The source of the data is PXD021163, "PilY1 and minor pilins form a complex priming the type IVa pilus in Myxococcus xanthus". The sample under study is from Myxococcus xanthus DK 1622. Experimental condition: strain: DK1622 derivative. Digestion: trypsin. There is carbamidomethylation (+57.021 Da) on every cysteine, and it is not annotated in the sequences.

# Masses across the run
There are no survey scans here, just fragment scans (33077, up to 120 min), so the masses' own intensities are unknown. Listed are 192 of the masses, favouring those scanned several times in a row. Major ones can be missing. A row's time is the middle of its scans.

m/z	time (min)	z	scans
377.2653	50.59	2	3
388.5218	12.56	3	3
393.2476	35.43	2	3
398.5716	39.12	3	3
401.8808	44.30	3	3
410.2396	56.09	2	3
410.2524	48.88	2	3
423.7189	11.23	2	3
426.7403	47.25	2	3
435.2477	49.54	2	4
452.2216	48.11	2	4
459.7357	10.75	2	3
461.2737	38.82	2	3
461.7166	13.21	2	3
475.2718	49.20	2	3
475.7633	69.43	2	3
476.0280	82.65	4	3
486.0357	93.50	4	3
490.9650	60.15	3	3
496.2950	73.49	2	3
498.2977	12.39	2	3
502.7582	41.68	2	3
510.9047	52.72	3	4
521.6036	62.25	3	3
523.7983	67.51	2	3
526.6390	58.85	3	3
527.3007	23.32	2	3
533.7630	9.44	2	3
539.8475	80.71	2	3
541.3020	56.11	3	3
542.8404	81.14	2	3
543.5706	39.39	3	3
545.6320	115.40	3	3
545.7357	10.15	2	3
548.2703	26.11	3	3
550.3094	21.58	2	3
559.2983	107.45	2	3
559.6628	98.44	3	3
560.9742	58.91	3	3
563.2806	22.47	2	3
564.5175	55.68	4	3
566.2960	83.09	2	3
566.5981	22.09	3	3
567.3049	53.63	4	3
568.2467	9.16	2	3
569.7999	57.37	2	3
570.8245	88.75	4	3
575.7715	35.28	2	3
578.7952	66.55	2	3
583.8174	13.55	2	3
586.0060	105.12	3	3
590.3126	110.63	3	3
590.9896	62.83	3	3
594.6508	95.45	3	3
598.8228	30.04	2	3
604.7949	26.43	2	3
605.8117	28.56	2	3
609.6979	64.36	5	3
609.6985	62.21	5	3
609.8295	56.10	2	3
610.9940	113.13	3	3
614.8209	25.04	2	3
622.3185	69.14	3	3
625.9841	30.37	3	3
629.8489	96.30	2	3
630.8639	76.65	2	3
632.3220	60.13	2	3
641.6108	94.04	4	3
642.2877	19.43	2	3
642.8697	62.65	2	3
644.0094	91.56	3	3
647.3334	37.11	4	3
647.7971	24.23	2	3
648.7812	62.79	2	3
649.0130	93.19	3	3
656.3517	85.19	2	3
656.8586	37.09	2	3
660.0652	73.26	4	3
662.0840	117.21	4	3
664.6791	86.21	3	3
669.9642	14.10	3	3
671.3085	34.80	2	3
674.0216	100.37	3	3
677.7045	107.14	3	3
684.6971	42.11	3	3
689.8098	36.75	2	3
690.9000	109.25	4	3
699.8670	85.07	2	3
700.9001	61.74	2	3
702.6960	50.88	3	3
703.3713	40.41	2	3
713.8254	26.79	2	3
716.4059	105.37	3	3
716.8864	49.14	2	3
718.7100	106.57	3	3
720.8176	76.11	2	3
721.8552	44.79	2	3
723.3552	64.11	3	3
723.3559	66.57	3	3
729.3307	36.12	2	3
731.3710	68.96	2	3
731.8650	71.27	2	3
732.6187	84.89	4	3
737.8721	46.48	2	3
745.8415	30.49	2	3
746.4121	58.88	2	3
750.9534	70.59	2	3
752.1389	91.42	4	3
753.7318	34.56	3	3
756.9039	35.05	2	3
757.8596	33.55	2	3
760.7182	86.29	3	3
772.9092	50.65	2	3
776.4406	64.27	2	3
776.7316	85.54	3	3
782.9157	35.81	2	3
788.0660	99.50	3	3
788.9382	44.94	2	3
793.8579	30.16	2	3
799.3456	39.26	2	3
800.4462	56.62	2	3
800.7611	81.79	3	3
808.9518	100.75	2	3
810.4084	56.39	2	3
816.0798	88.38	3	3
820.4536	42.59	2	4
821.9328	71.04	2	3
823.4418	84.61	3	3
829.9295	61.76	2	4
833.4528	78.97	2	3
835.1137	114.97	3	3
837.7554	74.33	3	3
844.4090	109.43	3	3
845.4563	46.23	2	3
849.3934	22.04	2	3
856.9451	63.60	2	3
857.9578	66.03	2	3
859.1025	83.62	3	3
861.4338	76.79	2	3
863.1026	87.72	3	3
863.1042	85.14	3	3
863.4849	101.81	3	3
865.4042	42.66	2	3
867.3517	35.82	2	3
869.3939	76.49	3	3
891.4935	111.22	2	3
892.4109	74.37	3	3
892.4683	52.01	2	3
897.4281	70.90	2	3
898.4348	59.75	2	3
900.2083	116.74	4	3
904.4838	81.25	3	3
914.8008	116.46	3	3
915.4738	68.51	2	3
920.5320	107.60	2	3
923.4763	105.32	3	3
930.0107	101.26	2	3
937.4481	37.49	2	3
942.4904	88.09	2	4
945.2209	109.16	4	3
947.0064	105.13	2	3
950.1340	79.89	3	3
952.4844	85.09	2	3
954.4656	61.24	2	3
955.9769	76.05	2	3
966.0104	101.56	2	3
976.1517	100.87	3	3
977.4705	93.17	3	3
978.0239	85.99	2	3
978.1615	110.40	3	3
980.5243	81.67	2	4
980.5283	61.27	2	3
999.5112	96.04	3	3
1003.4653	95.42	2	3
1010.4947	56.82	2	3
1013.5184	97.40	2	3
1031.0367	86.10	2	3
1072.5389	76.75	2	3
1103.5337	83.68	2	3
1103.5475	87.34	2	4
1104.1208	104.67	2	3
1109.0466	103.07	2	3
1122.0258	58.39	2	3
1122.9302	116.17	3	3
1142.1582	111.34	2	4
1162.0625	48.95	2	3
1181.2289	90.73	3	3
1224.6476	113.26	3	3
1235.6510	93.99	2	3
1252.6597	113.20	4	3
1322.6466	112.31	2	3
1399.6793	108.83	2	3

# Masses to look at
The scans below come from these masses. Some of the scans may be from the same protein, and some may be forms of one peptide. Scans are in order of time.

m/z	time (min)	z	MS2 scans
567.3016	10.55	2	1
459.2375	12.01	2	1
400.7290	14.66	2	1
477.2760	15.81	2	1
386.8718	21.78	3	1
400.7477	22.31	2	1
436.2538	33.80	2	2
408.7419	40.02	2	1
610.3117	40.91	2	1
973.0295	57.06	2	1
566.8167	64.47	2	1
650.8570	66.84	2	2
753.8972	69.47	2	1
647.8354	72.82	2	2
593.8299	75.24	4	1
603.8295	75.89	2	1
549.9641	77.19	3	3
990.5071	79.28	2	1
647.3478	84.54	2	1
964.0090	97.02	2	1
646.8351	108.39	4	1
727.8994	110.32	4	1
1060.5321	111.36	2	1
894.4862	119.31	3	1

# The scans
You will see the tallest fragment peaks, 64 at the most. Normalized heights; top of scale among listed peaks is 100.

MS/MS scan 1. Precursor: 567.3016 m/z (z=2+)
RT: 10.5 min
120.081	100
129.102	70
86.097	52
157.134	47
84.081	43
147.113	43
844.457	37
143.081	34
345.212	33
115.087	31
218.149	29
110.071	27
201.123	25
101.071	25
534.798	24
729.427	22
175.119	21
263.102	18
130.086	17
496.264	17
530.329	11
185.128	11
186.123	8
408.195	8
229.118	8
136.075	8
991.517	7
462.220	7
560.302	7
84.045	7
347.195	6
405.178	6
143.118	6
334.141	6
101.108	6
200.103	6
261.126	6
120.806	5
Annotation: y(1) at 147.113 | y(3) at 345.212 | y(5) at 530.329 | y(7) at 729.427 | y(8) at 844.457 | y(9) at 991.517 | y(9)++ at 496.264 | b(2) at 143.081 | b(4) at 405.178 | y(1)-H2O at 129.102 | y(1)-NH3 at 130.086 | a(2) at 115.087 | int. GK at 186.123 | int. AQ at 200.103 | int. FD at 263.102 | int. AFD at 334.141 | Q-NH3 immonium at 84.045 | K-NH3 immonium at 84.081 | Q immonium at 101.071 | K immonium at 101.108 | F immonium at 120.081
Call: AAFDAQGKPTK, very high, 99%
Source protein: Glycine--tRNA ligase beta subunit (glyS, Q1D7R9)

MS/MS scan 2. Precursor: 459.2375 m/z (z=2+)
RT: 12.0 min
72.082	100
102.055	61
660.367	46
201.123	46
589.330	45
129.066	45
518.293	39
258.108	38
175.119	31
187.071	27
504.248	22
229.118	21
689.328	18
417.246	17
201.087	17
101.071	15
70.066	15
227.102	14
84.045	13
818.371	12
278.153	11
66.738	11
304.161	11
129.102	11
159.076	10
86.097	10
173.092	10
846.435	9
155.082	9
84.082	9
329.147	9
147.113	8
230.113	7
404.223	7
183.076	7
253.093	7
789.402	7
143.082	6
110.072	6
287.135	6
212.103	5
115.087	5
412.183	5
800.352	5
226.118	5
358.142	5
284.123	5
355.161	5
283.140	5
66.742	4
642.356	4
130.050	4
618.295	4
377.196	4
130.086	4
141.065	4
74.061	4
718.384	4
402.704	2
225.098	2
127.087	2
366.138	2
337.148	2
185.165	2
Annotation: y(1) at 175.119 | y(2) at 304.161 | y(3) at 417.246 | y(4) at 518.293 | y(5) at 589.330 | y(6) at 660.367 | y(8) at 846.435 | b(2) at 129.066 | b(3) at 258.108 | b(4) at 329.147 | y(2)-NH3 at 287.135 | y(6)-H2O at 642.356 | a(2) at 101.071 | a(3) at 230.113 | T immonium at 74.061 | E-H2O immonium at 84.045 | L/I immonium at 86.097 | E immonium at 102.055
Call: AGEAATIER, very high, 99%
Source protein: Glycine--tRNA ligase beta subunit (glyS, Q1D7R9)

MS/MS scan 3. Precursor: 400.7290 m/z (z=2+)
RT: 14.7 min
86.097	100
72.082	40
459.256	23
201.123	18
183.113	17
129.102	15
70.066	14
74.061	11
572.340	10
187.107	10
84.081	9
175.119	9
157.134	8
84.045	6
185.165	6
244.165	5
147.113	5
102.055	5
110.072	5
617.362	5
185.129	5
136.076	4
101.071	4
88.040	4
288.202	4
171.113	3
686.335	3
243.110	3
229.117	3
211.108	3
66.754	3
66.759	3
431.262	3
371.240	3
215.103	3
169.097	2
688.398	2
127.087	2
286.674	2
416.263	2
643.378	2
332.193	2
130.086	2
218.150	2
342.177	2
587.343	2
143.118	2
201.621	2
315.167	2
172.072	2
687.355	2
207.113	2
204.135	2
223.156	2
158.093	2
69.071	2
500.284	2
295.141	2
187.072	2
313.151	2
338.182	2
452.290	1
Annotation: y(1) at 147.113 | y(2) at 218.150 | y(4)++ at 201.621 | y(5) at 459.256 | y(6) at 572.340 | y(6)++ at 286.674 | b(2) at 229.117 | y(1)-H2O at 129.102 | y(1)-NH3 at 130.086 | b(2)-H2O at 211.108 | a(1) at 102.055 | a(2) at 201.123 | int. LG-CO at 143.118 | int. LG at 171.113 | int. GPSA at 313.151 | P immonium at 70.066 | V immonium at 72.082 | E-H2O immonium at 84.045 | K-NH3 immonium at 84.081 | L/I immonium at 86.097
Call: EVLGPSAK, very high, 98%
Source protein: Glycine--tRNA ligase beta subunit (glyS, Q1D7R9)
Probably mixed in: IASVVQGK (2+), giving b(2) at 185.129 | y(2) at 204.135 | y(3) at 332.193 | y(4) at 431.262 | y(6) at 617.362 | y(7) at 688.398

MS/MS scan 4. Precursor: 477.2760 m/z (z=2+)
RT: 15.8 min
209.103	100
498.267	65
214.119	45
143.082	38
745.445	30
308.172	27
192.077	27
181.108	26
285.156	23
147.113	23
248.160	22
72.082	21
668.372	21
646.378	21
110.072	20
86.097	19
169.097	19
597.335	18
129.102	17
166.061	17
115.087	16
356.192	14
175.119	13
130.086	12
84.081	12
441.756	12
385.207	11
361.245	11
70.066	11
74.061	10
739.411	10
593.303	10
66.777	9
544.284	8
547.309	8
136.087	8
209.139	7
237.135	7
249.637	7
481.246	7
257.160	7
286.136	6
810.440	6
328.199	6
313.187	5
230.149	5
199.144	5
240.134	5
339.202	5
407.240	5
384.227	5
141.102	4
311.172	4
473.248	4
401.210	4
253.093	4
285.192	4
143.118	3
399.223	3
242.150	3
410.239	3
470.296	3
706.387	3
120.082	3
Annotation: y(1) at 147.113 | y(2) at 248.160 | y(3) at 361.245 | y(5) at 547.309 | y(6) at 646.378 | y(7) at 745.445 | y(8)++ at 441.756 | b(2) at 209.103 | b(3) at 308.172 | b(4) at 407.240 | b(6) at 593.303 | b(7) at 706.387 | y(1)-H2O at 129.102 | y(1)-NH3 at 130.086 | y(2)-H2O at 230.149 | a(2) at 181.108 | int. VV at 199.144 | int. HV-CO at 209.139 | int. HV at 237.135 | int. VVAD at 385.207 | int. VADI at 399.223 | V immonium at 72.082 | T immonium at 74.061 | K-NH3 immonium at 84.081 | L/I immonium at 86.097 | H immonium at 110.072
Call: AHVVADITK, very high, 99%
Source protein: Glycine--tRNA ligase beta subunit (glyS, Q1D7R9)
Probably mixed in: AAAAAVPPER (2+), giving b(2) at 143.082 | y(1) at 175.119 | b(3) at 214.119 | b(4) at 285.156 | b(5) at 356.192 | y(4) at 498.267 | y(5) at 597.335 | y(6) at 668.372 | y(7) at 739.411

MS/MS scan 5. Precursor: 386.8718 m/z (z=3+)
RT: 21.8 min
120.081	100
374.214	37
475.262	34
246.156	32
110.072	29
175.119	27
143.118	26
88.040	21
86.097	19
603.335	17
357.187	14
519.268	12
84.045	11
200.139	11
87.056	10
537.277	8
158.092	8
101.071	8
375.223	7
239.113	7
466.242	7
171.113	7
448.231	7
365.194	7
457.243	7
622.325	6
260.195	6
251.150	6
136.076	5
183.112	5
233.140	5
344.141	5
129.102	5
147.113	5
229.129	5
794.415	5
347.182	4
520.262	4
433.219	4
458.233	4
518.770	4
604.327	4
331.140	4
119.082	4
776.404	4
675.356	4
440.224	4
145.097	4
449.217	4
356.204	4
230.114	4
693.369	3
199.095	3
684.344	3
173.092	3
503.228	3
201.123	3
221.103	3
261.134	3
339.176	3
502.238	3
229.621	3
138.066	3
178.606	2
Annotation: y(1) at 175.119 | y(2) at 246.156 | y(3) at 374.214 | y(4) at 475.262 | y(5) at 622.325 | y(6) at 693.369 | y(7) at 794.415 | b(3) at 365.194 | b(4) at 466.242 | b(5) at 537.277 | b(6) at 684.344 | y(1)-NH3 at 158.092 | y(2)-NH3 at 229.129 | y(3)-H2O at 356.204 | y(3)-NH3 at 357.187 | y(4)-NH3 at 458.233 | y(4)-NH3++ at 229.621 | y(5)-H2O at 604.327 | y(6)-H2O at 675.356 | y(7)-H2O at 776.404 | b(4)-H2O at 448.231 | b(4)-NH3 at 449.217 | b(5)-H2O at 519.268 | a(1) at 87.056 | a(2) at 200.139 | int. TA-CO at 145.097 | int. TA at 173.092 | int. HT-H2O at 221.103 | int. TQ at 230.114 | int. HT at 239.113 | int. LH at 251.150 | Q-NH3 immonium at 84.045 | L/I immonium at 86.097 | Q immonium at 101.071 | H immonium at 110.072 | F immonium at 120.081
Call: NLHTAFTQAR, very high, 99%
Source protein: Glycine--tRNA ligase beta subunit (glyS, Q1D7R9)

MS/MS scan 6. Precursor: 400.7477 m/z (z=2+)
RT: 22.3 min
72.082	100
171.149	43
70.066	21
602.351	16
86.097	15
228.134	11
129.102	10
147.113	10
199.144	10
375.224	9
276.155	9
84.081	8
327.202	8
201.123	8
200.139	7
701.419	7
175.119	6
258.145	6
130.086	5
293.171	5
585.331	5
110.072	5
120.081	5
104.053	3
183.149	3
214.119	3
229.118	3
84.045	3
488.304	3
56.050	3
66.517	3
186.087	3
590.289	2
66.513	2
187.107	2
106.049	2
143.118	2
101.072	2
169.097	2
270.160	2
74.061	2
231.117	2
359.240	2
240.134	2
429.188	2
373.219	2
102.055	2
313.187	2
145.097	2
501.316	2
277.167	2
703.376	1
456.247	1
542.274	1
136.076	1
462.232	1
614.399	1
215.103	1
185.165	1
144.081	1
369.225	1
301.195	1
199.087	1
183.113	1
Annotation: y(1) at 147.113 | y(2) at 276.155 | y(3) at 375.224 | y(4) at 488.304 | y(5) at 602.351 | y(6) at 701.419 | b(2) at 199.144 | b(3) at 313.187 | y(1)-H2O at 129.102 | y(1)-NH3 at 130.086 | y(2)-H2O at 258.145 | a(2) at 171.149 | int. NI-CO at 200.139 | int. VE-CO at 201.123 | int. VN at 214.119 | int. NI at 228.134 | int. VE at 229.118 | int. VNI at 327.202 | int. NIVE at 456.247 | V immonium at 72.082 | E-H2O immonium at 84.045 | K-NH3 immonium at 84.081 | L/I immonium at 86.097 | E immonium at 102.055
Call: VVNIVEK, very high, 99%
Source protein: Glycine--tRNA ligase beta subunit (glyS, Q1D7R9)

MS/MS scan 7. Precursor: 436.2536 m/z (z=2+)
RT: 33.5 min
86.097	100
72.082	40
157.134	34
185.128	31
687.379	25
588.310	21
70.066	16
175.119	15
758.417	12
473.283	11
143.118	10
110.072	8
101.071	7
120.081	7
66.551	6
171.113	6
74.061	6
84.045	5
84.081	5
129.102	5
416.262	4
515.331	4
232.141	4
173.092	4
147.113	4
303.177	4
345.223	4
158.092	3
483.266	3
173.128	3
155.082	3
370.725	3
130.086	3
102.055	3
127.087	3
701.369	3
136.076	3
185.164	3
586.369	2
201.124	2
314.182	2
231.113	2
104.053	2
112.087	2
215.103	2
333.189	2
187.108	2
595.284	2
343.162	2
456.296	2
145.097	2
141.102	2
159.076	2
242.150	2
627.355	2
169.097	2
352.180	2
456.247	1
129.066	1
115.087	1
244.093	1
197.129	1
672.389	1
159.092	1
Annotation: y(1) at 175.119 | y(2) at 232.141 | y(3) at 345.223 | y(4) at 473.283 | y(5) at 588.310 | y(6) at 687.379 | y(7) at 758.417 | b(2) at 185.128 | y(1)-NH3 at 158.092 | a(2) at 157.134 | int. AV-CO at 143.118 | int. AV at 171.113 | int. VD-CO at 187.108 | int. VD at 215.103 | int. QL at 242.150 | int. DQ at 244.093 | int. VDQ at 343.162 | int. VDQL at 456.247 | V immonium at 72.082 | Q-NH3 immonium at 84.045 | L/I immonium at 86.097 | Q immonium at 101.071 | R-NH3 immonium at 112.087
Call: LAVDQLGR, very high, 99%
Source protein: Glycine--tRNA ligase beta subunit (glyS, Q1D7R9)

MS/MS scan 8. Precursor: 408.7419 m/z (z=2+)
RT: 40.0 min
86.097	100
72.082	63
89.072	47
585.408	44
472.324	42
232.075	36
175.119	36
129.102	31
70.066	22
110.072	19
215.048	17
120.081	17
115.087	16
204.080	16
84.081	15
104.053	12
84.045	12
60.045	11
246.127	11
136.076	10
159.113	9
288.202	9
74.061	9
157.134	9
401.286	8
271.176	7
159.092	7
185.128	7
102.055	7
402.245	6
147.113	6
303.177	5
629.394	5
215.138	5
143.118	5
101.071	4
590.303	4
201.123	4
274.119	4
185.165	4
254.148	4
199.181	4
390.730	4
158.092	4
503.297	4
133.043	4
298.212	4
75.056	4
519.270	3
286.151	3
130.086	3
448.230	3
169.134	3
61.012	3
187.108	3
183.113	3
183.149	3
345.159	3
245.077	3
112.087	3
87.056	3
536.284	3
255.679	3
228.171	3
Annotation: y(1) at 175.119 | y(2) at 288.202 | y(3) at 401.286 | y(4) at 472.324 | y(5) at 585.408 | b(2) at 232.075 | b(3) at 345.159 | y(1)-NH3 at 158.092 | y(2)-NH3 at 271.176 | a(2) at 204.080 | int. IAI at 298.212 | L/I immonium at 86.097 | R-NH3 immonium at 112.087 | C(cam) immonium at 133.043
Call: ACIAIIR, very high, 99%
Source protein: Glycine--tRNA ligase beta subunit (glyS, Q1D7R9)

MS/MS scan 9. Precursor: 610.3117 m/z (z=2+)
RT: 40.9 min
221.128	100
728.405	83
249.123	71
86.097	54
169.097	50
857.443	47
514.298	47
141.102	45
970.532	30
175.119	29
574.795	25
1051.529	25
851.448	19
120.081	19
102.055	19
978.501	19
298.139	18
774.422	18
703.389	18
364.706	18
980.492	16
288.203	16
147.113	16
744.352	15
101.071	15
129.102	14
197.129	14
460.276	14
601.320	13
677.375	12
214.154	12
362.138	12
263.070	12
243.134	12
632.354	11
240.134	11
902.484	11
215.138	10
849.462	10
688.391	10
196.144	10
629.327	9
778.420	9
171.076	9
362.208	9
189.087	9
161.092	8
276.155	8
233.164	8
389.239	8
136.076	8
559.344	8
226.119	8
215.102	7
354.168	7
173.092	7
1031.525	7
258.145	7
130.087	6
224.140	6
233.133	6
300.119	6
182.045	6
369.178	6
Annotation: y(1) at 147.113 | y(2) at 276.155 | y(3) at 389.239 | y(4) at 460.276 | y(5) at 559.344 | y(6) at 688.391 | y(7) at 851.448 | y(8) at 980.492 | y(9) at 1051.529 | y(10)++ at 574.795 | b(2) at 169.097 | b(3) at 240.134 | b(4) at 369.178 | y(1)-H2O at 129.102 | y(1)-NH3 at 130.087 | y(2)-H2O at 258.145 | a(2) at 141.102 | int. PAE at 298.139 | L/I immonium at 86.097 | E immonium at 102.055 | Y immonium at 136.076
Call: APAEYEVALEK, very high, 99%
Source protein: Glycine--tRNA ligase beta subunit (glyS, Q1D7R9)
Probably mixed in: TFIEPQQSIR (2+), giving y(1) at 175.119 | b(2) at 249.123 | y(2) at 288.203 | b(3) at 362.208 | y(6) at 728.405 | y(7) at 857.443 | y(8) at 970.532

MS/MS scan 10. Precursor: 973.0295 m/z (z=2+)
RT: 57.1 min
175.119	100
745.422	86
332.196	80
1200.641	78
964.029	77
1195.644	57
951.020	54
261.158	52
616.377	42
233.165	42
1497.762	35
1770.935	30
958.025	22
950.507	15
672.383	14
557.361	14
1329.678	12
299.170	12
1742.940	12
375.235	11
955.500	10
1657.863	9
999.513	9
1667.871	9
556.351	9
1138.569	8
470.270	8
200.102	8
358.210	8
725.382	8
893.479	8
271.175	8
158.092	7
Annotation: y(1) at 175.119 | y(3) at 375.235 | y(5) at 616.377 | y(6) at 745.422 | b(2) at 261.158 | b(3) at 332.196 | b(11) at 1200.641 | b(12) at 1329.678 | b(15) at 1657.863 | b(16) at 1770.935 | y(1)-NH3 at 158.092 | y(2)-NH3 at 271.175 | y(3)-NH3 at 358.210 | y(8)-NH3 at 999.513 | y(10)-NH3 at 1195.644 | y(13)-NH3 at 1497.762 | y(15)-NH3 at 1667.871 | a(2) at 233.165 | a(16) at 1742.940 | prec-H2O++ at 964.029
Call: FIAVSNTPVRDEQLSLR, high, 90%
Source protein: Glycine--tRNA ligase beta subunit (glyS, Q1D7R9)

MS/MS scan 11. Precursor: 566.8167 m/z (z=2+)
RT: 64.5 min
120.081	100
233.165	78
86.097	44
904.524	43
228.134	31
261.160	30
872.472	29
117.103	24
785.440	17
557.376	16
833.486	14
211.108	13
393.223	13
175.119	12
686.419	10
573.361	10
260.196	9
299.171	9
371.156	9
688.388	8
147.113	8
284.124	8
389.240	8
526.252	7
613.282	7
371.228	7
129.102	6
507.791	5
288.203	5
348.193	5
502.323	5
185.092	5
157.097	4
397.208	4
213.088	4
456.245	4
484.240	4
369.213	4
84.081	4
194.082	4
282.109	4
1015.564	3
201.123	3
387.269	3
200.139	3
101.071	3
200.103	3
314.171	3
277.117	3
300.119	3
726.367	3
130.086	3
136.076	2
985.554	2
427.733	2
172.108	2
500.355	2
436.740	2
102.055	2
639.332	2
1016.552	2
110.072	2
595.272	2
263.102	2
Annotation: y(1) at 147.113 | y(2) at 260.196 | y(3) at 389.240 | y(4) at 502.323 | y(5) at 573.361 | y(6) at 688.388 | y(7) at 785.440 | y(7)++ at 393.223 | y(8) at 872.472 | y(8)++ at 436.740 | y(9) at 985.554 | b(2) at 261.160 | b(3) at 348.193 | y(1)-H2O at 129.102 | y(1)-NH3 at 130.086 | y(3)-H2O at 371.228 | y(8)-H2O++ at 427.733 | a(2) at 233.165 | int. SP-CO at 157.097 | int. SP at 185.092 | int. LS at 201.123 | int. PD at 213.088 | int. SPD-H2O at 282.109 | int. PDA at 284.124 | int. SPD at 300.119 | int. AIE at 314.171 | int. SPDA at 371.156 | int. PDAI at 397.208 | int. PDAIE at 526.252 | int. PDAIEL at 639.332 | K-NH3 immonium at 84.081 | L/I immonium at 86.097 | E immonium at 102.055 | F immonium at 120.081
Call: FLSPDAIELK, very high, 99%
Source protein: Glycine--tRNA ligase beta subunit (glyS, Q1D7R9)
Probably mixed in: VQAFEGIVIR (2+), giving y(1) at 175.119 | b(2) at 228.134 | y(2) at 288.203 | b(3) at 299.171 | y(3) at 387.269 | y(4) at 500.355 | y(5) at 557.376 | y(6) at 686.419 | y(7) at 833.486 | y(8) at 904.524

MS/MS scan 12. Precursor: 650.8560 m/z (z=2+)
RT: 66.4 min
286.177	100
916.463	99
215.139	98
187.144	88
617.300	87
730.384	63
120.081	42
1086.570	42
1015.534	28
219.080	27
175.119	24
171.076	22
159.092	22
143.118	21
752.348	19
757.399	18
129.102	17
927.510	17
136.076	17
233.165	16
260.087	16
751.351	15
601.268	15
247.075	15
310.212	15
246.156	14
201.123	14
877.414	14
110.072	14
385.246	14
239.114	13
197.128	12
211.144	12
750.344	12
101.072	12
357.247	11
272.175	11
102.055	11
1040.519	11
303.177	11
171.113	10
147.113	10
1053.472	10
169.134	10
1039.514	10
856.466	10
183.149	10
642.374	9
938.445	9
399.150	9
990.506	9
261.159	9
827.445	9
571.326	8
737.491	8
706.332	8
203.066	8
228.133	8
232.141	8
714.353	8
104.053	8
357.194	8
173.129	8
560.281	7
Annotation: y(1) at 175.119 | y(2) at 232.141 | y(3) at 303.177 | y(5) at 560.281 | y(6) at 617.300 | y(7) at 730.384 | y(8) at 916.463 | y(9) at 1015.534 | y(10) at 1086.570 | b(2) at 215.139 | b(3) at 286.177 | b(4) at 385.246 | b(5) at 571.326 | b(2)-H2O at 197.128 | a(2) at 187.144 | a(4) at 357.247 | int. AV-CO at 143.118 | int. AV at 171.113 | int. AVW at 357.194 | Q immonium at 101.072 | E immonium at 102.055 | W immonium at 159.092
Call: TLAVWLGQEAGR, very high, 99%
Source protein: Glycine--tRNA ligase beta subunit (glyS, Q1D7R9)

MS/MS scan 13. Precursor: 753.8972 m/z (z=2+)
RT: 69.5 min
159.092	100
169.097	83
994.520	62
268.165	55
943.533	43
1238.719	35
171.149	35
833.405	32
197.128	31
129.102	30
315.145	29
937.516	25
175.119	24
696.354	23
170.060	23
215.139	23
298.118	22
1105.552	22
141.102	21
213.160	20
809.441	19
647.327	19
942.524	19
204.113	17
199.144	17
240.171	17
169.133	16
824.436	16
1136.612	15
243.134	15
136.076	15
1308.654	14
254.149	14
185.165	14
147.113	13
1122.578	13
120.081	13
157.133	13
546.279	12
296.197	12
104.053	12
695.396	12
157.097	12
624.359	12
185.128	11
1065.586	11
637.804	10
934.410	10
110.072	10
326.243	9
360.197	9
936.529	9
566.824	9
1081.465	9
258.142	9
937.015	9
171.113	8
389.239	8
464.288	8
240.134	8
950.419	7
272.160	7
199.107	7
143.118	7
Annotation: y(1) at 147.113 | y(3) at 389.239 | y(6) at 696.354 | y(7) at 809.441 | y(9) at 994.520 | y(10) at 1122.578 | y(11) at 1308.654 | b(2) at 199.144 | y(1)-H2O at 129.102 | y(2)-H2O at 258.142 | y(10)-NH3 at 1105.552 | a(2) at 171.149 | Y immonium at 136.076 | W immonium at 159.092
Call: VVWQGQLGSYLEK, high, 90%
Source protein: Glycine--tRNA ligase beta subunit (glyS, Q1D7R9)

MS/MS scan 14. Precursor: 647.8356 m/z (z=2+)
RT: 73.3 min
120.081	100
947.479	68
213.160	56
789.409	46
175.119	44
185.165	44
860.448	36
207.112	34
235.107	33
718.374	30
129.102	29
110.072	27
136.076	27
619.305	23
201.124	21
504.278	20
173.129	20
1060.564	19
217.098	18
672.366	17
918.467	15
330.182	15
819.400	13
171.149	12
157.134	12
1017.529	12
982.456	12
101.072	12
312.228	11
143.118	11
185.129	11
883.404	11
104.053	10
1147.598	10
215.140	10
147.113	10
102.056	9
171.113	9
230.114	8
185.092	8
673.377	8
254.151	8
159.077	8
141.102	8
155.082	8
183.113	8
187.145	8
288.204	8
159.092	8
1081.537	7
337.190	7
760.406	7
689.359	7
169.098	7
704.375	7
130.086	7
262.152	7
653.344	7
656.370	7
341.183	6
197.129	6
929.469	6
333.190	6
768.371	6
Annotation: y(1) at 175.119 | y(2) at 288.204 | y(4) at 504.278 | y(5) at 619.305 | y(6) at 718.374 | y(7) at 789.409 | y(8) at 860.448 | y(9) at 947.479 | y(10) at 1060.564 | y(11) at 1147.598 | b(2) at 235.107 | y(9)-H2O at 929.469 | b(2)-H2O at 217.098 | b(3)-H2O at 330.182 | a(2) at 207.112 | int. AV-CO at 143.118 | int. SA at 159.077 | int. AV at 171.113 | int. SL-CO at 173.129 | int. SL-H2O at 183.113 | int. SL at 201.124 | int. SAA at 230.114 | E immonium at 102.056 | F immonium at 120.081
Call: FSLSAAVDESLR, very high, 99%
Source protein: Glycine--tRNA ligase beta subunit (glyS, Q1D7R9)
Probably mixed in: VLVVDDAIFM[+15.9949]R (2+), giving b(2) at 213.160 | b(3) at 312.228 | y(5) at 653.344 | y(6) at 768.371 | y(7) at 883.404 | y(9) at 1081.537

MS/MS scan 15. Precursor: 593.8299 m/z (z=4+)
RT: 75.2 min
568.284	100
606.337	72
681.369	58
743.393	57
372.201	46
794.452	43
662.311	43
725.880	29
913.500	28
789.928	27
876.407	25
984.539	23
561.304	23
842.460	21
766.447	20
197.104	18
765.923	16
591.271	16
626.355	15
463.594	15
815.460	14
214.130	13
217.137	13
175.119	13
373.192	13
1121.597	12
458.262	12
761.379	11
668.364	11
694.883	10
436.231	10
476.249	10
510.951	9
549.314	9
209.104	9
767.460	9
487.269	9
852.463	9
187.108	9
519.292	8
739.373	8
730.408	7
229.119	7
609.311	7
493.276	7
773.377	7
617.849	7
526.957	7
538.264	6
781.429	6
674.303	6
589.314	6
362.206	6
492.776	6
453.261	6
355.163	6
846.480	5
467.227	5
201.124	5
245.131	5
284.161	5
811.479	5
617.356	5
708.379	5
Annotation: y(1) at 175.119 | y(3) at 436.231 | y(4) at 549.314 | y(5) at 606.337 | y(6) at 743.393 | y(6)++ at 372.201 | y(7) at 842.460 | y(8) at 913.500 | y(9) at 984.539 | y(9)++ at 492.776 | y(10) at 1121.597 | y(10)++ at 561.304 | y(11)++ at 617.849 | y(12)++ at 668.364 | y(13)++ at 725.880 | y(14)++ at 789.928 | y(14)+++ at 526.957 | y(15)++ at 846.480 | b(2) at 214.130 | b(5) at 453.261 | b(6) at 568.284 | b(7) at 681.369 | b(8) at 794.452 | b(10)++ at 519.292 | b(12)++ at 626.355 | b(13)++ at 694.883 | b(13)+++ at 463.594 | b(14)++ at 730.408 | b(14)+++ at 487.269 | b(15)++ at 765.923 | b(15)+++ at 510.951 | b(16)++ at 815.460 | y(5)-NH3 at 589.314 | b(2)-NH3 at 197.104 | b(12)-H2O++ at 617.356 | int. DI-CO at 201.124 | int. HA at 209.104 | int. DI at 229.119 | int. PAAD at 355.163 | int. LKDT at 458.262 | int. DTLH at 467.227
Call: GRPAADILKDTLHAAVHGINFR, very high, 99%
Source protein: Glycine--tRNA ligase beta subunit (glyS, Q1D7R9)
Probably mixed in: MIQMTSVLDVADNSGAK (3+), giving b(2) at 245.131 | y(4) at 362.206 | b(3) at 373.192 | y(5) at 476.249 | y(6) at 591.271 | y(7) at 662.311 | y(8) at 761.379 | y(9) at 876.407

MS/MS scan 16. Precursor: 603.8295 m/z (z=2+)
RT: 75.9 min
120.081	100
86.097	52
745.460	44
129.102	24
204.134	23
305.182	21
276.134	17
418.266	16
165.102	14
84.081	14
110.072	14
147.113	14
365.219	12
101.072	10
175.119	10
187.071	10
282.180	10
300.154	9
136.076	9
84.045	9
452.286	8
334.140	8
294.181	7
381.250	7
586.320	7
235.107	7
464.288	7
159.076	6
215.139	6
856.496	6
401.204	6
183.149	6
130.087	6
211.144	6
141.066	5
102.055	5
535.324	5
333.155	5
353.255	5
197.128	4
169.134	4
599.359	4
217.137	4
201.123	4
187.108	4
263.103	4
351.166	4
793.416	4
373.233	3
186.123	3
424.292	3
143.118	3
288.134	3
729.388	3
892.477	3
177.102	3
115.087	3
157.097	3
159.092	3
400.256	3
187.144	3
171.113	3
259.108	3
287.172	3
Annotation: y(1) at 147.113 | y(2) at 294.181 | y(3) at 365.219 | y(4) at 464.288 | y(5) at 535.324 | y(7) at 745.460 | y(7)++ at 373.233 | b(2) at 187.071 | b(3) at 334.140 | y(1)-H2O at 129.102 | y(1)-NH3 at 130.087 | y(8)-NH3 at 856.496 | a(2) at 159.076 | int. AV-CO at 143.118 | int. AV at 171.113 | int. PL-CO at 183.149 | int. PL at 211.144 | int. DF-CO at 235.107 | int. DF at 263.103 | int. FQ at 276.134 | int. PLA at 282.180 | int. PLAV at 381.250 | int. PLAVA at 452.286 | int. PLAVAF at 599.359 | Q-NH3 immonium at 84.045 | K-NH3 immonium at 84.081 | L/I immonium at 86.097 | Q immonium at 101.072 | F immonium at 120.081
Call: ADFQPLAVAFK, very high, 99%
Source protein: Glycine--tRNA ligase beta subunit (glyS, Q1D7R9)

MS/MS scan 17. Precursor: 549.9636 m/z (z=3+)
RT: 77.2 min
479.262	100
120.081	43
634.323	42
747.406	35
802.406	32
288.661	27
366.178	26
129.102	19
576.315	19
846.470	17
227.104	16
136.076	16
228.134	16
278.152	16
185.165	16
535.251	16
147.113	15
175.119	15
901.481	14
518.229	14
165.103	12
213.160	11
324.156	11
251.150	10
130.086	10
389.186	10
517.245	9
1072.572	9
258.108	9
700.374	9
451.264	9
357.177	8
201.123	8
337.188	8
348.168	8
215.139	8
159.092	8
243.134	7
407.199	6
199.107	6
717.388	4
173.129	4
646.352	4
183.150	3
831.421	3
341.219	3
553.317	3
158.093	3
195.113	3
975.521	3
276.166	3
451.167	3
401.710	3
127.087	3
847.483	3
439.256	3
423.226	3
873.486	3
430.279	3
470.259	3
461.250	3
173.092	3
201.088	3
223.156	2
Annotation: y(1) at 147.113 | y(2) at 278.152 | y(3) at 407.199 | y(4) at 535.251 | y(5) at 634.323 | y(6) at 747.406 | y(7) at 846.470 | y(8) at 975.521 | y(9) at 1072.572 | b(2) at 251.150 | b(3) at 366.178 | b(4) at 479.262 | b(5) at 576.315 | b(5)++ at 288.661 | b(6)++ at 337.188 | b(7) at 802.406 | b(7)++ at 401.710 | b(8) at 901.481 | y(1)-H2O at 129.102 | y(1)-NH3 at 130.086 | y(3)-H2O at 389.186 | y(4)-H2O at 517.245 | y(4)-NH3 at 518.229 | b(3)-H2O at 348.168 | b(4)-H2O at 461.250 | a(2) at 223.156 | a(4) at 451.264 | a(8) at 873.486 | int. VL-CO at 185.165 | int. PP at 195.113 | int. PE-CO at 199.107 | int. VL at 213.160 | int. PE at 227.104 | int. VQ at 228.134 | int. QE at 258.108 | int. PPE at 324.156 | int. LVQ at 341.219 | int. VQE at 357.177 | int. DLPP at 423.226 | int. LDLP at 439.256 | int. LVQE at 470.259
Call: HLDLPPEVLVQEMK, very high, 99%
Source protein: Glycine--tRNA ligase beta subunit (glyS, Q1D7R9)

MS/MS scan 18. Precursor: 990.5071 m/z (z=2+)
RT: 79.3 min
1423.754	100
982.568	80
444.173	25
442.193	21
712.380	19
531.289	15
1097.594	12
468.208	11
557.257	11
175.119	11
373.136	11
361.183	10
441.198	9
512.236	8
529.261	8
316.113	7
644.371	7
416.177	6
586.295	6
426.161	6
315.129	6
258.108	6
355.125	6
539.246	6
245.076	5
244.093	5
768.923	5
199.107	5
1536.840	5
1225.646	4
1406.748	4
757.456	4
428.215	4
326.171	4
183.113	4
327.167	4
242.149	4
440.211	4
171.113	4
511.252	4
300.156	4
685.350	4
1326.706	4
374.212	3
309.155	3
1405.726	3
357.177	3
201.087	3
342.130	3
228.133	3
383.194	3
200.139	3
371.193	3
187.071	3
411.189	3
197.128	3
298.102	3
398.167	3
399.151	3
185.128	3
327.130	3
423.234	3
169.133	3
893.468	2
Annotation: y(1) at 175.119 | y(3) at 361.183 | y(5) at 531.289 | y(6) at 644.371 | y(7) at 757.456 | y(10) at 982.568 | y(11) at 1097.594 | y(12) at 1225.646 | y(13) at 1326.706 | y(14) at 1423.754 | y(14)++ at 712.380 | y(15) at 1536.840 | y(15)++ at 768.923 | b(3) at 258.108 | b(4) at 373.136 | b(5) at 444.173 | b(6) at 557.257 | b(4)-H2O at 355.125 | b(5)-H2O at 426.161 | b(6)-H2O at 539.246 | a(5) at 416.177 | a(6) at 529.261 | int. IG at 171.113 | int. AL at 185.128 | int. DA at 187.071 | int. PT at 199.107 | int. AE at 201.087 | int. GAL at 242.149 | int. QD at 244.093 | int. ED at 245.076 | int. AED-H2O at 298.102 | int. DAL at 300.156 | int. PTQ-H2O at 309.155 | int. AED at 316.113 | int. PTQ at 327.167 | int. GIAD at 357.177 | int. QDPG at 398.167 | int. PTQD at 442.193
Call: GAEDALPTQDPGALIGIADR, very high, 99%
Source protein: Glycine--tRNA ligase beta subunit (glyS, Q1D7R9)

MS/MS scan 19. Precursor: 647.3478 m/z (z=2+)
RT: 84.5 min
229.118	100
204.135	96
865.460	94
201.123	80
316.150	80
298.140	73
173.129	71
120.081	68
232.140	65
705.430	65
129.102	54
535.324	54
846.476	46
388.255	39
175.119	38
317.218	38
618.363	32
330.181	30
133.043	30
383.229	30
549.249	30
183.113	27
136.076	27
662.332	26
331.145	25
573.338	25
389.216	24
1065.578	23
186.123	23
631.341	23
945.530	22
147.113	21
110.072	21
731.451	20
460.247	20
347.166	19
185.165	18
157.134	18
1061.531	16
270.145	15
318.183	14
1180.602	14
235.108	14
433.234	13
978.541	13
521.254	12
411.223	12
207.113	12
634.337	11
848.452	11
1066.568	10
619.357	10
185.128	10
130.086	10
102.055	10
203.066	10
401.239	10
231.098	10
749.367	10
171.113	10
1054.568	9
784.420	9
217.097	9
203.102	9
Annotation: y(1) at 147.113 | y(2) at 204.135 | y(3) at 317.218 | y(4) at 388.255 | y(5) at 535.324 | y(7) at 705.430 | y(8) at 865.460 | y(8)++ at 433.234 | y(9) at 978.541 | y(10) at 1065.578 | y(11) at 1180.602 | b(2) at 229.118 | b(3) at 316.150 | y(1)-H2O at 129.102 | y(1)-NH3 at 130.086 | y(2)-H2O at 186.123 | b(3)-H2O at 298.140 | b(4)-H2O at 411.223 | a(2) at 201.123 | int. AI-CO at 157.134 | int. GI at 171.113 | int. AI at 185.128 | int. DS at 203.066 | int. GIF at 318.183 | int. LCG at 331.145 | int. GIFA at 389.216 | F immonium at 120.081 | C(cam) immonium at 133.043
Call: LDSLCGIFAIGK, very high, 99%
Source protein: Glycine--tRNA ligase beta subunit (glyS, Q1D7R9)

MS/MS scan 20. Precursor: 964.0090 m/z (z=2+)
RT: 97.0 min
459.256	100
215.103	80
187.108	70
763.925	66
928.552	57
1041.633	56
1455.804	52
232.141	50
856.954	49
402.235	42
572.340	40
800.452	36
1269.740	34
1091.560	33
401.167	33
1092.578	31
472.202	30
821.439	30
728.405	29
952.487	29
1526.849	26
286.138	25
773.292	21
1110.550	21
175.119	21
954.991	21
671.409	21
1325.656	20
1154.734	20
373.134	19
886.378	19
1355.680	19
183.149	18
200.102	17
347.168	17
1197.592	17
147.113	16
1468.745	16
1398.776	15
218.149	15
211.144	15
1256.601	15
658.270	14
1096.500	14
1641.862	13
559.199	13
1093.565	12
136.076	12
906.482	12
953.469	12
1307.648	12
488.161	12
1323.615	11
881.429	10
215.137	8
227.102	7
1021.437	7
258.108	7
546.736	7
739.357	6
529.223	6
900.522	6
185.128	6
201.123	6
Against scan 3, the neutral mass is about 1126.56 Da heavier. Shared peaks include that scan's y(1), y(2), y(5) and y(6). Shifted by that mass: that scan's b(2) to 1355.680 (b(13) here).
Annotation: y(1) at 147.113 | y(2) at 218.149 | y(4) at 402.235 | y(5) at 459.256 | y(6) at 572.340 | y(7) at 671.409 | y(8) at 800.452 | y(9) at 928.552 | y(10) at 1041.633 | y(12) at 1269.740 | y(13) at 1398.776 | y(14) at 1455.804 | y(14)++ at 728.405 | y(15) at 1526.849 | y(15)++ at 763.925 | y(16) at 1641.862 | y(16)++ at 821.439 | y(17)++ at 856.954 | y(18)++ at 906.482 | b(2) at 215.103 | b(3) at 286.138 | b(4) at 401.167 | b(5) at 472.202 | b(6) at 529.223 | b(7) at 658.270 | b(8) at 773.292 | b(9) at 886.378 | b(12) at 1256.601 | b(13) at 1355.680 | b(14) at 1468.745 | y(2)-NH3 at 201.123 | a(2) at 187.108 | prec-H2O++ at 954.991 | int. ADA at 258.108 | int. DAGE at 373.134
Call: DVADAGEDIIKEVLGPSAK, very high, 99%
Source protein: Glycine--tRNA ligase beta subunit (glyS, Q1D7R9)

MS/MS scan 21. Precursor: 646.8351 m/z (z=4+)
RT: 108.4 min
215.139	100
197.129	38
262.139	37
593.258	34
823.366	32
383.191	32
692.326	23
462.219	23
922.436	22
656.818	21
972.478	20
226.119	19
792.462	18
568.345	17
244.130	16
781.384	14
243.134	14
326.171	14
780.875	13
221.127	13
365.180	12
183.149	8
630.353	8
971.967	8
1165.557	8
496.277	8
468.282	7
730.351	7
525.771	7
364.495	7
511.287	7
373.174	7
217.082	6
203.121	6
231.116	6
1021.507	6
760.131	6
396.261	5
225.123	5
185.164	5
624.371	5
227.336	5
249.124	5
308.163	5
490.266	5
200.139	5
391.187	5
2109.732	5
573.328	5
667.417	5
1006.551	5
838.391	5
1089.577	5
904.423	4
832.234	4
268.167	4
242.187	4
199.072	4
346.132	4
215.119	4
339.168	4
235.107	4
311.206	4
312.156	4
Annotation: y(2) at 262.139 | y(3) at 391.187 | y(4) at 462.219 | y(5) at 593.258 | y(6) at 692.326 | y(7) at 823.366 | y(8) at 922.436 | y(9)++ at 525.771 | y(10) at 1165.557 | y(11)++ at 656.818 | y(12)++ at 730.351 | y(13)++ at 780.875 | y(14)++ at 838.391 | y(17)++ at 971.967 | b(2) at 243.134 | y(2)-H2O at 244.130 | y(3)-H2O at 373.174 | y(8)-H2O at 904.423 | b(2)-H2O at 225.123 | b(3)-H2O at 326.171 | b(4)-H2O at 383.191 | b(5)-H2O at 496.277 | b(6)-H2O at 624.371 | b(8)-H2O at 792.462 | b(10)-H2O at 1006.551 | a(2) at 215.139 | int. DT-H2O at 199.072 | int. VM-CO at 203.121 | int. DT at 217.082 | int. TF-CO at 221.127 | int. VM at 231.116 | int. LK at 242.187 | int. TF at 249.124 | int. PAV at 268.167 | int. GLKP at 396.261 | int. FDKV at 490.266
Call: EITGLKPAVDTFFDKVMVMAEDK, high, 90%
Source protein: Glycine--tRNA ligase beta subunit (glyS, Q1D7R9)

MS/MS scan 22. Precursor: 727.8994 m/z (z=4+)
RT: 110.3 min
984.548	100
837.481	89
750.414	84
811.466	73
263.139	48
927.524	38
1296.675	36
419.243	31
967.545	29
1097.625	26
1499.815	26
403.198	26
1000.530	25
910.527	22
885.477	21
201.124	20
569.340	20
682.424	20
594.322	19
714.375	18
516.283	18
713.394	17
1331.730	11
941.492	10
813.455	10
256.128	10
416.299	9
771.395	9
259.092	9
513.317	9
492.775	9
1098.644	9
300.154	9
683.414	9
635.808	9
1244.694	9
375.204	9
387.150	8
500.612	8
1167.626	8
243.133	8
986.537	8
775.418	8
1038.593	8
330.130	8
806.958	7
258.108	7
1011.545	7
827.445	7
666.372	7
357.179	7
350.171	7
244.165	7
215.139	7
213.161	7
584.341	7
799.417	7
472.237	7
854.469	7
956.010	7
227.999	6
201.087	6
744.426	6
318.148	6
Annotation: y(3) at 416.299 | y(8) at 927.524 | y(9) at 984.548 | y(9)++ at 492.775 | y(10) at 1097.625 | y(11) at 1244.694 | y(12) at 1331.730 | y(12)++ at 666.372 | y(14) at 1499.815 | y(14)++ at 750.414 | y(14)+++ at 500.612 | y(15)++ at 806.958 | b(5) at 569.340 | b(6) at 682.424 | b(7) at 811.466 | b(8) at 910.527 | b(9) at 967.545 | b(10) at 1038.593 | b(11) at 1167.626 | b(12) at 1296.675 | y(4)-H2O at 513.317 | y(7)-NH3 at 813.455 | int. AE at 201.087 | int. LE-CO at 215.139 | int. LE at 243.133 | int. PAS at 256.128 | int. GAE at 258.108 | int. EE at 259.092 | int. ALD at 300.154 | int. AEE at 330.130 | int. EVGA at 357.179 | int. GAEE at 387.150 | int. PASF at 403.198 | int. DDLK at 472.237 | int. PASFI at 516.283
Call: ARDLLLEVGAEEIPASFIGPALDDLKR, very high, 99%
Source protein: Glycine--tRNA ligase beta subunit (glyS, Q1D7R9)

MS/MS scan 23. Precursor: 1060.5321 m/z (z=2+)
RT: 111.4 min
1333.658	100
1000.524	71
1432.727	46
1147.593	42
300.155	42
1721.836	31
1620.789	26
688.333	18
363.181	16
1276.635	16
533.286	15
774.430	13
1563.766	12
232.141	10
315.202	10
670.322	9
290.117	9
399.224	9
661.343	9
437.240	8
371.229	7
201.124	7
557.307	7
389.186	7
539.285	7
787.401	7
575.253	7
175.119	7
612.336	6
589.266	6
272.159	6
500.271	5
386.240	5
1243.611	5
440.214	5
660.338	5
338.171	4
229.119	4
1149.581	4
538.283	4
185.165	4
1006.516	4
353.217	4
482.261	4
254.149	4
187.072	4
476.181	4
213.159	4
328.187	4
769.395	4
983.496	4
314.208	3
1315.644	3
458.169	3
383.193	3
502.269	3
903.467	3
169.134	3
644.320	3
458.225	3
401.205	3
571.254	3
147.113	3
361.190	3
Annotation: y(1) at 175.119 | y(2) at 232.141 | y(3) at 363.181 | y(5) at 533.286 | y(6) at 661.343 | y(7) at 774.430 | y(8) at 903.467 | y(9) at 1000.524 | y(10) at 1147.593 | y(11) at 1276.635 | y(12) at 1333.658 | y(13) at 1432.727 | y(14) at 1563.766 | y(15) at 1620.789 | y(16) at 1721.836 | b(2) at 187.072 | b(3) at 300.155 | b(4) at 399.224 | b(5) at 500.271 | b(7) at 688.333 | b(8) at 787.401 | y(6)-NH3 at 644.320 | y(9)-NH3 at 983.496 | y(12)-H2O at 1315.644 | b(5)-H2O at 482.261 | b(6)-H2O at 539.285 | b(7)-H2O at 670.322 | b(8)-H2O at 769.395 | a(3) at 272.159 | a(4) at 371.229 | a(7) at 660.338 | int. LV-CO at 185.165 | int. VT at 201.124 | int. LV at 213.159 | int. DL at 229.119 | int. TGM at 290.117 | int. LVT at 314.208 | int. DLV at 328.187 | int. VTGM at 389.186
Call: ADLVTGMVGEFPELQGIMGR, very high, 99%
Source protein: Glycine--tRNA ligase beta subunit (glyS, Q1D7R9)

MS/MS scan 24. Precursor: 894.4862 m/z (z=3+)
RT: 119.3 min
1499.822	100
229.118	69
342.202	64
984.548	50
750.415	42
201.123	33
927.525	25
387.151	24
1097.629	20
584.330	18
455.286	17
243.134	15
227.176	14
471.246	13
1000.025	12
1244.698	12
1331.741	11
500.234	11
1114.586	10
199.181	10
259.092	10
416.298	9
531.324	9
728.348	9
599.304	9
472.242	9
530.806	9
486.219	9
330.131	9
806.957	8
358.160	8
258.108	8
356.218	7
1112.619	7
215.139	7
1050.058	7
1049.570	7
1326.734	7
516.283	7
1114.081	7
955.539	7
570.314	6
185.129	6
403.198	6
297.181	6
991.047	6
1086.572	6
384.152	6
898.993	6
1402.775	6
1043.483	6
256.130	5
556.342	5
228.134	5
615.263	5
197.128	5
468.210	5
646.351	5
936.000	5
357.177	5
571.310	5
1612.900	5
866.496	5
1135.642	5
Compared with scan 22, this peptide measures about 227.13 Da lighter. Shared peaks include scan 22's y(8), y(9), y(10), y(11), y(12), y(14), y(14)++ and y(15)++. Shifted by that mass: that scan's b(5) to 342.202 (b(3) here), b(6) to 455.286 (b(4) here), b(7) to 584.330 (b(5) here).
Annotation: y(3) at 416.298 | y(4) at 531.324 | y(5) at 646.351 | y(8) at 927.525 | y(9) at 984.548 | y(10) at 1097.629 | y(11) at 1244.698 | y(12) at 1331.741 | y(13) at 1402.775 | y(14) at 1499.822 | y(14)++ at 750.415 | y(15) at 1612.900 | y(15)++ at 806.957 | y(17)++ at 936.000 | y(19)++ at 1000.025 | y(20)++ at 1049.570 | y(21)++ at 1114.081 | b(2) at 229.118 | b(3) at 342.202 | b(4) at 455.286 | b(5) at 584.330 | a(2) at 201.123 | int. AL at 185.129 | int. LL-CO at 199.181 | int. LE-CO at 215.139 | int. LL at 227.176 | int. VGA at 228.134 | int. LE at 243.134 | int. PAS at 256.130 | int. GAE at 258.108 | int. EE at 259.092 | int. AEE at 330.131 | int. LLE at 356.218 | int. EVGA at 357.177 | int. GAEE at 387.151 | int. PASF at 403.198 | int. DDLK at 472.242 | int. PASFI at 516.283 | y(21)++ isotope at 1114.586
Call: DLLLEVGAEEIPASFIGPALDDLKR, very high, 99%
Source protein: Glycine--tRNA ligase beta subunit (glyS, Q1D7R9)

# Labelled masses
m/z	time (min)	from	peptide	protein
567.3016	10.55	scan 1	AAFDAQGKPTK	glyS
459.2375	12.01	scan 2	AGEAATIER	glyS
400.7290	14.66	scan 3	EVLGPSAK	glyS
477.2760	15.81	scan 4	AHVVADITK	glyS
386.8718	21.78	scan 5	NLHTAFTQAR	glyS
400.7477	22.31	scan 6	VVNIVEK	glyS
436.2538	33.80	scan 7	LAVDQLGR	glyS
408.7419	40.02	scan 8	ACIAIIR	glyS
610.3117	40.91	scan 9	APAEYEVALEK	glyS
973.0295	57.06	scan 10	FIAVSNTPVRDEQLSLR	glyS
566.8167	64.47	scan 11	FLSPDAIELK	glyS
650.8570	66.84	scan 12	TLAVWLGQEAGR	glyS
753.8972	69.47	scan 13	VVWQGQLGSYLEK	glyS
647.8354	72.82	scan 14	FSLSAAVDESLR	glyS
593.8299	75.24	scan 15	GRPAADILKDTLHAAVHGINFR	glyS
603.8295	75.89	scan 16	ADFQPLAVAFK	glyS
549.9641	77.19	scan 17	HLDLPPEVLVQEMK	glyS
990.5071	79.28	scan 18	GAEDALPTQDPGALIGIADR	glyS
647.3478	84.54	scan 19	LDSLCGIFAIGK	glyS
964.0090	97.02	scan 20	DVADAGEDIIKEVLGPSAK	glyS
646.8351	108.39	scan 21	EITGLKPAVDTFFDKVMVMAEDK	glyS
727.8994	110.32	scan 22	ARDLLLEVGAEEIPASFIGPALDDLKR	glyS
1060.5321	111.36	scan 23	ADLVTGMVGEFPELQGIMGR	glyS
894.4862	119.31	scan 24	DLLLEVGAEEIPASFIGPALDDLKR	glyS

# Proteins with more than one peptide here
- Scans 1, 2, 3, 4, 5, 6, 7, 8, 9, 10, 11, 12, 13, 14, 15, 16, 17, 18, 19, 20, 21, 22, 23 and 24: 24 peptides of Glycine--tRNA ligase beta subunit (glyS, Q1D7R9). These scans cover residues 2-28, 59-88, 99-106, 123-144, 190-219, 267-280, 299-315, 350-362, 368-388, 395-414, 438-469, 483-489, 498-509, 580-590, 592-598, 620-629 and 647-669 of its 703 residues.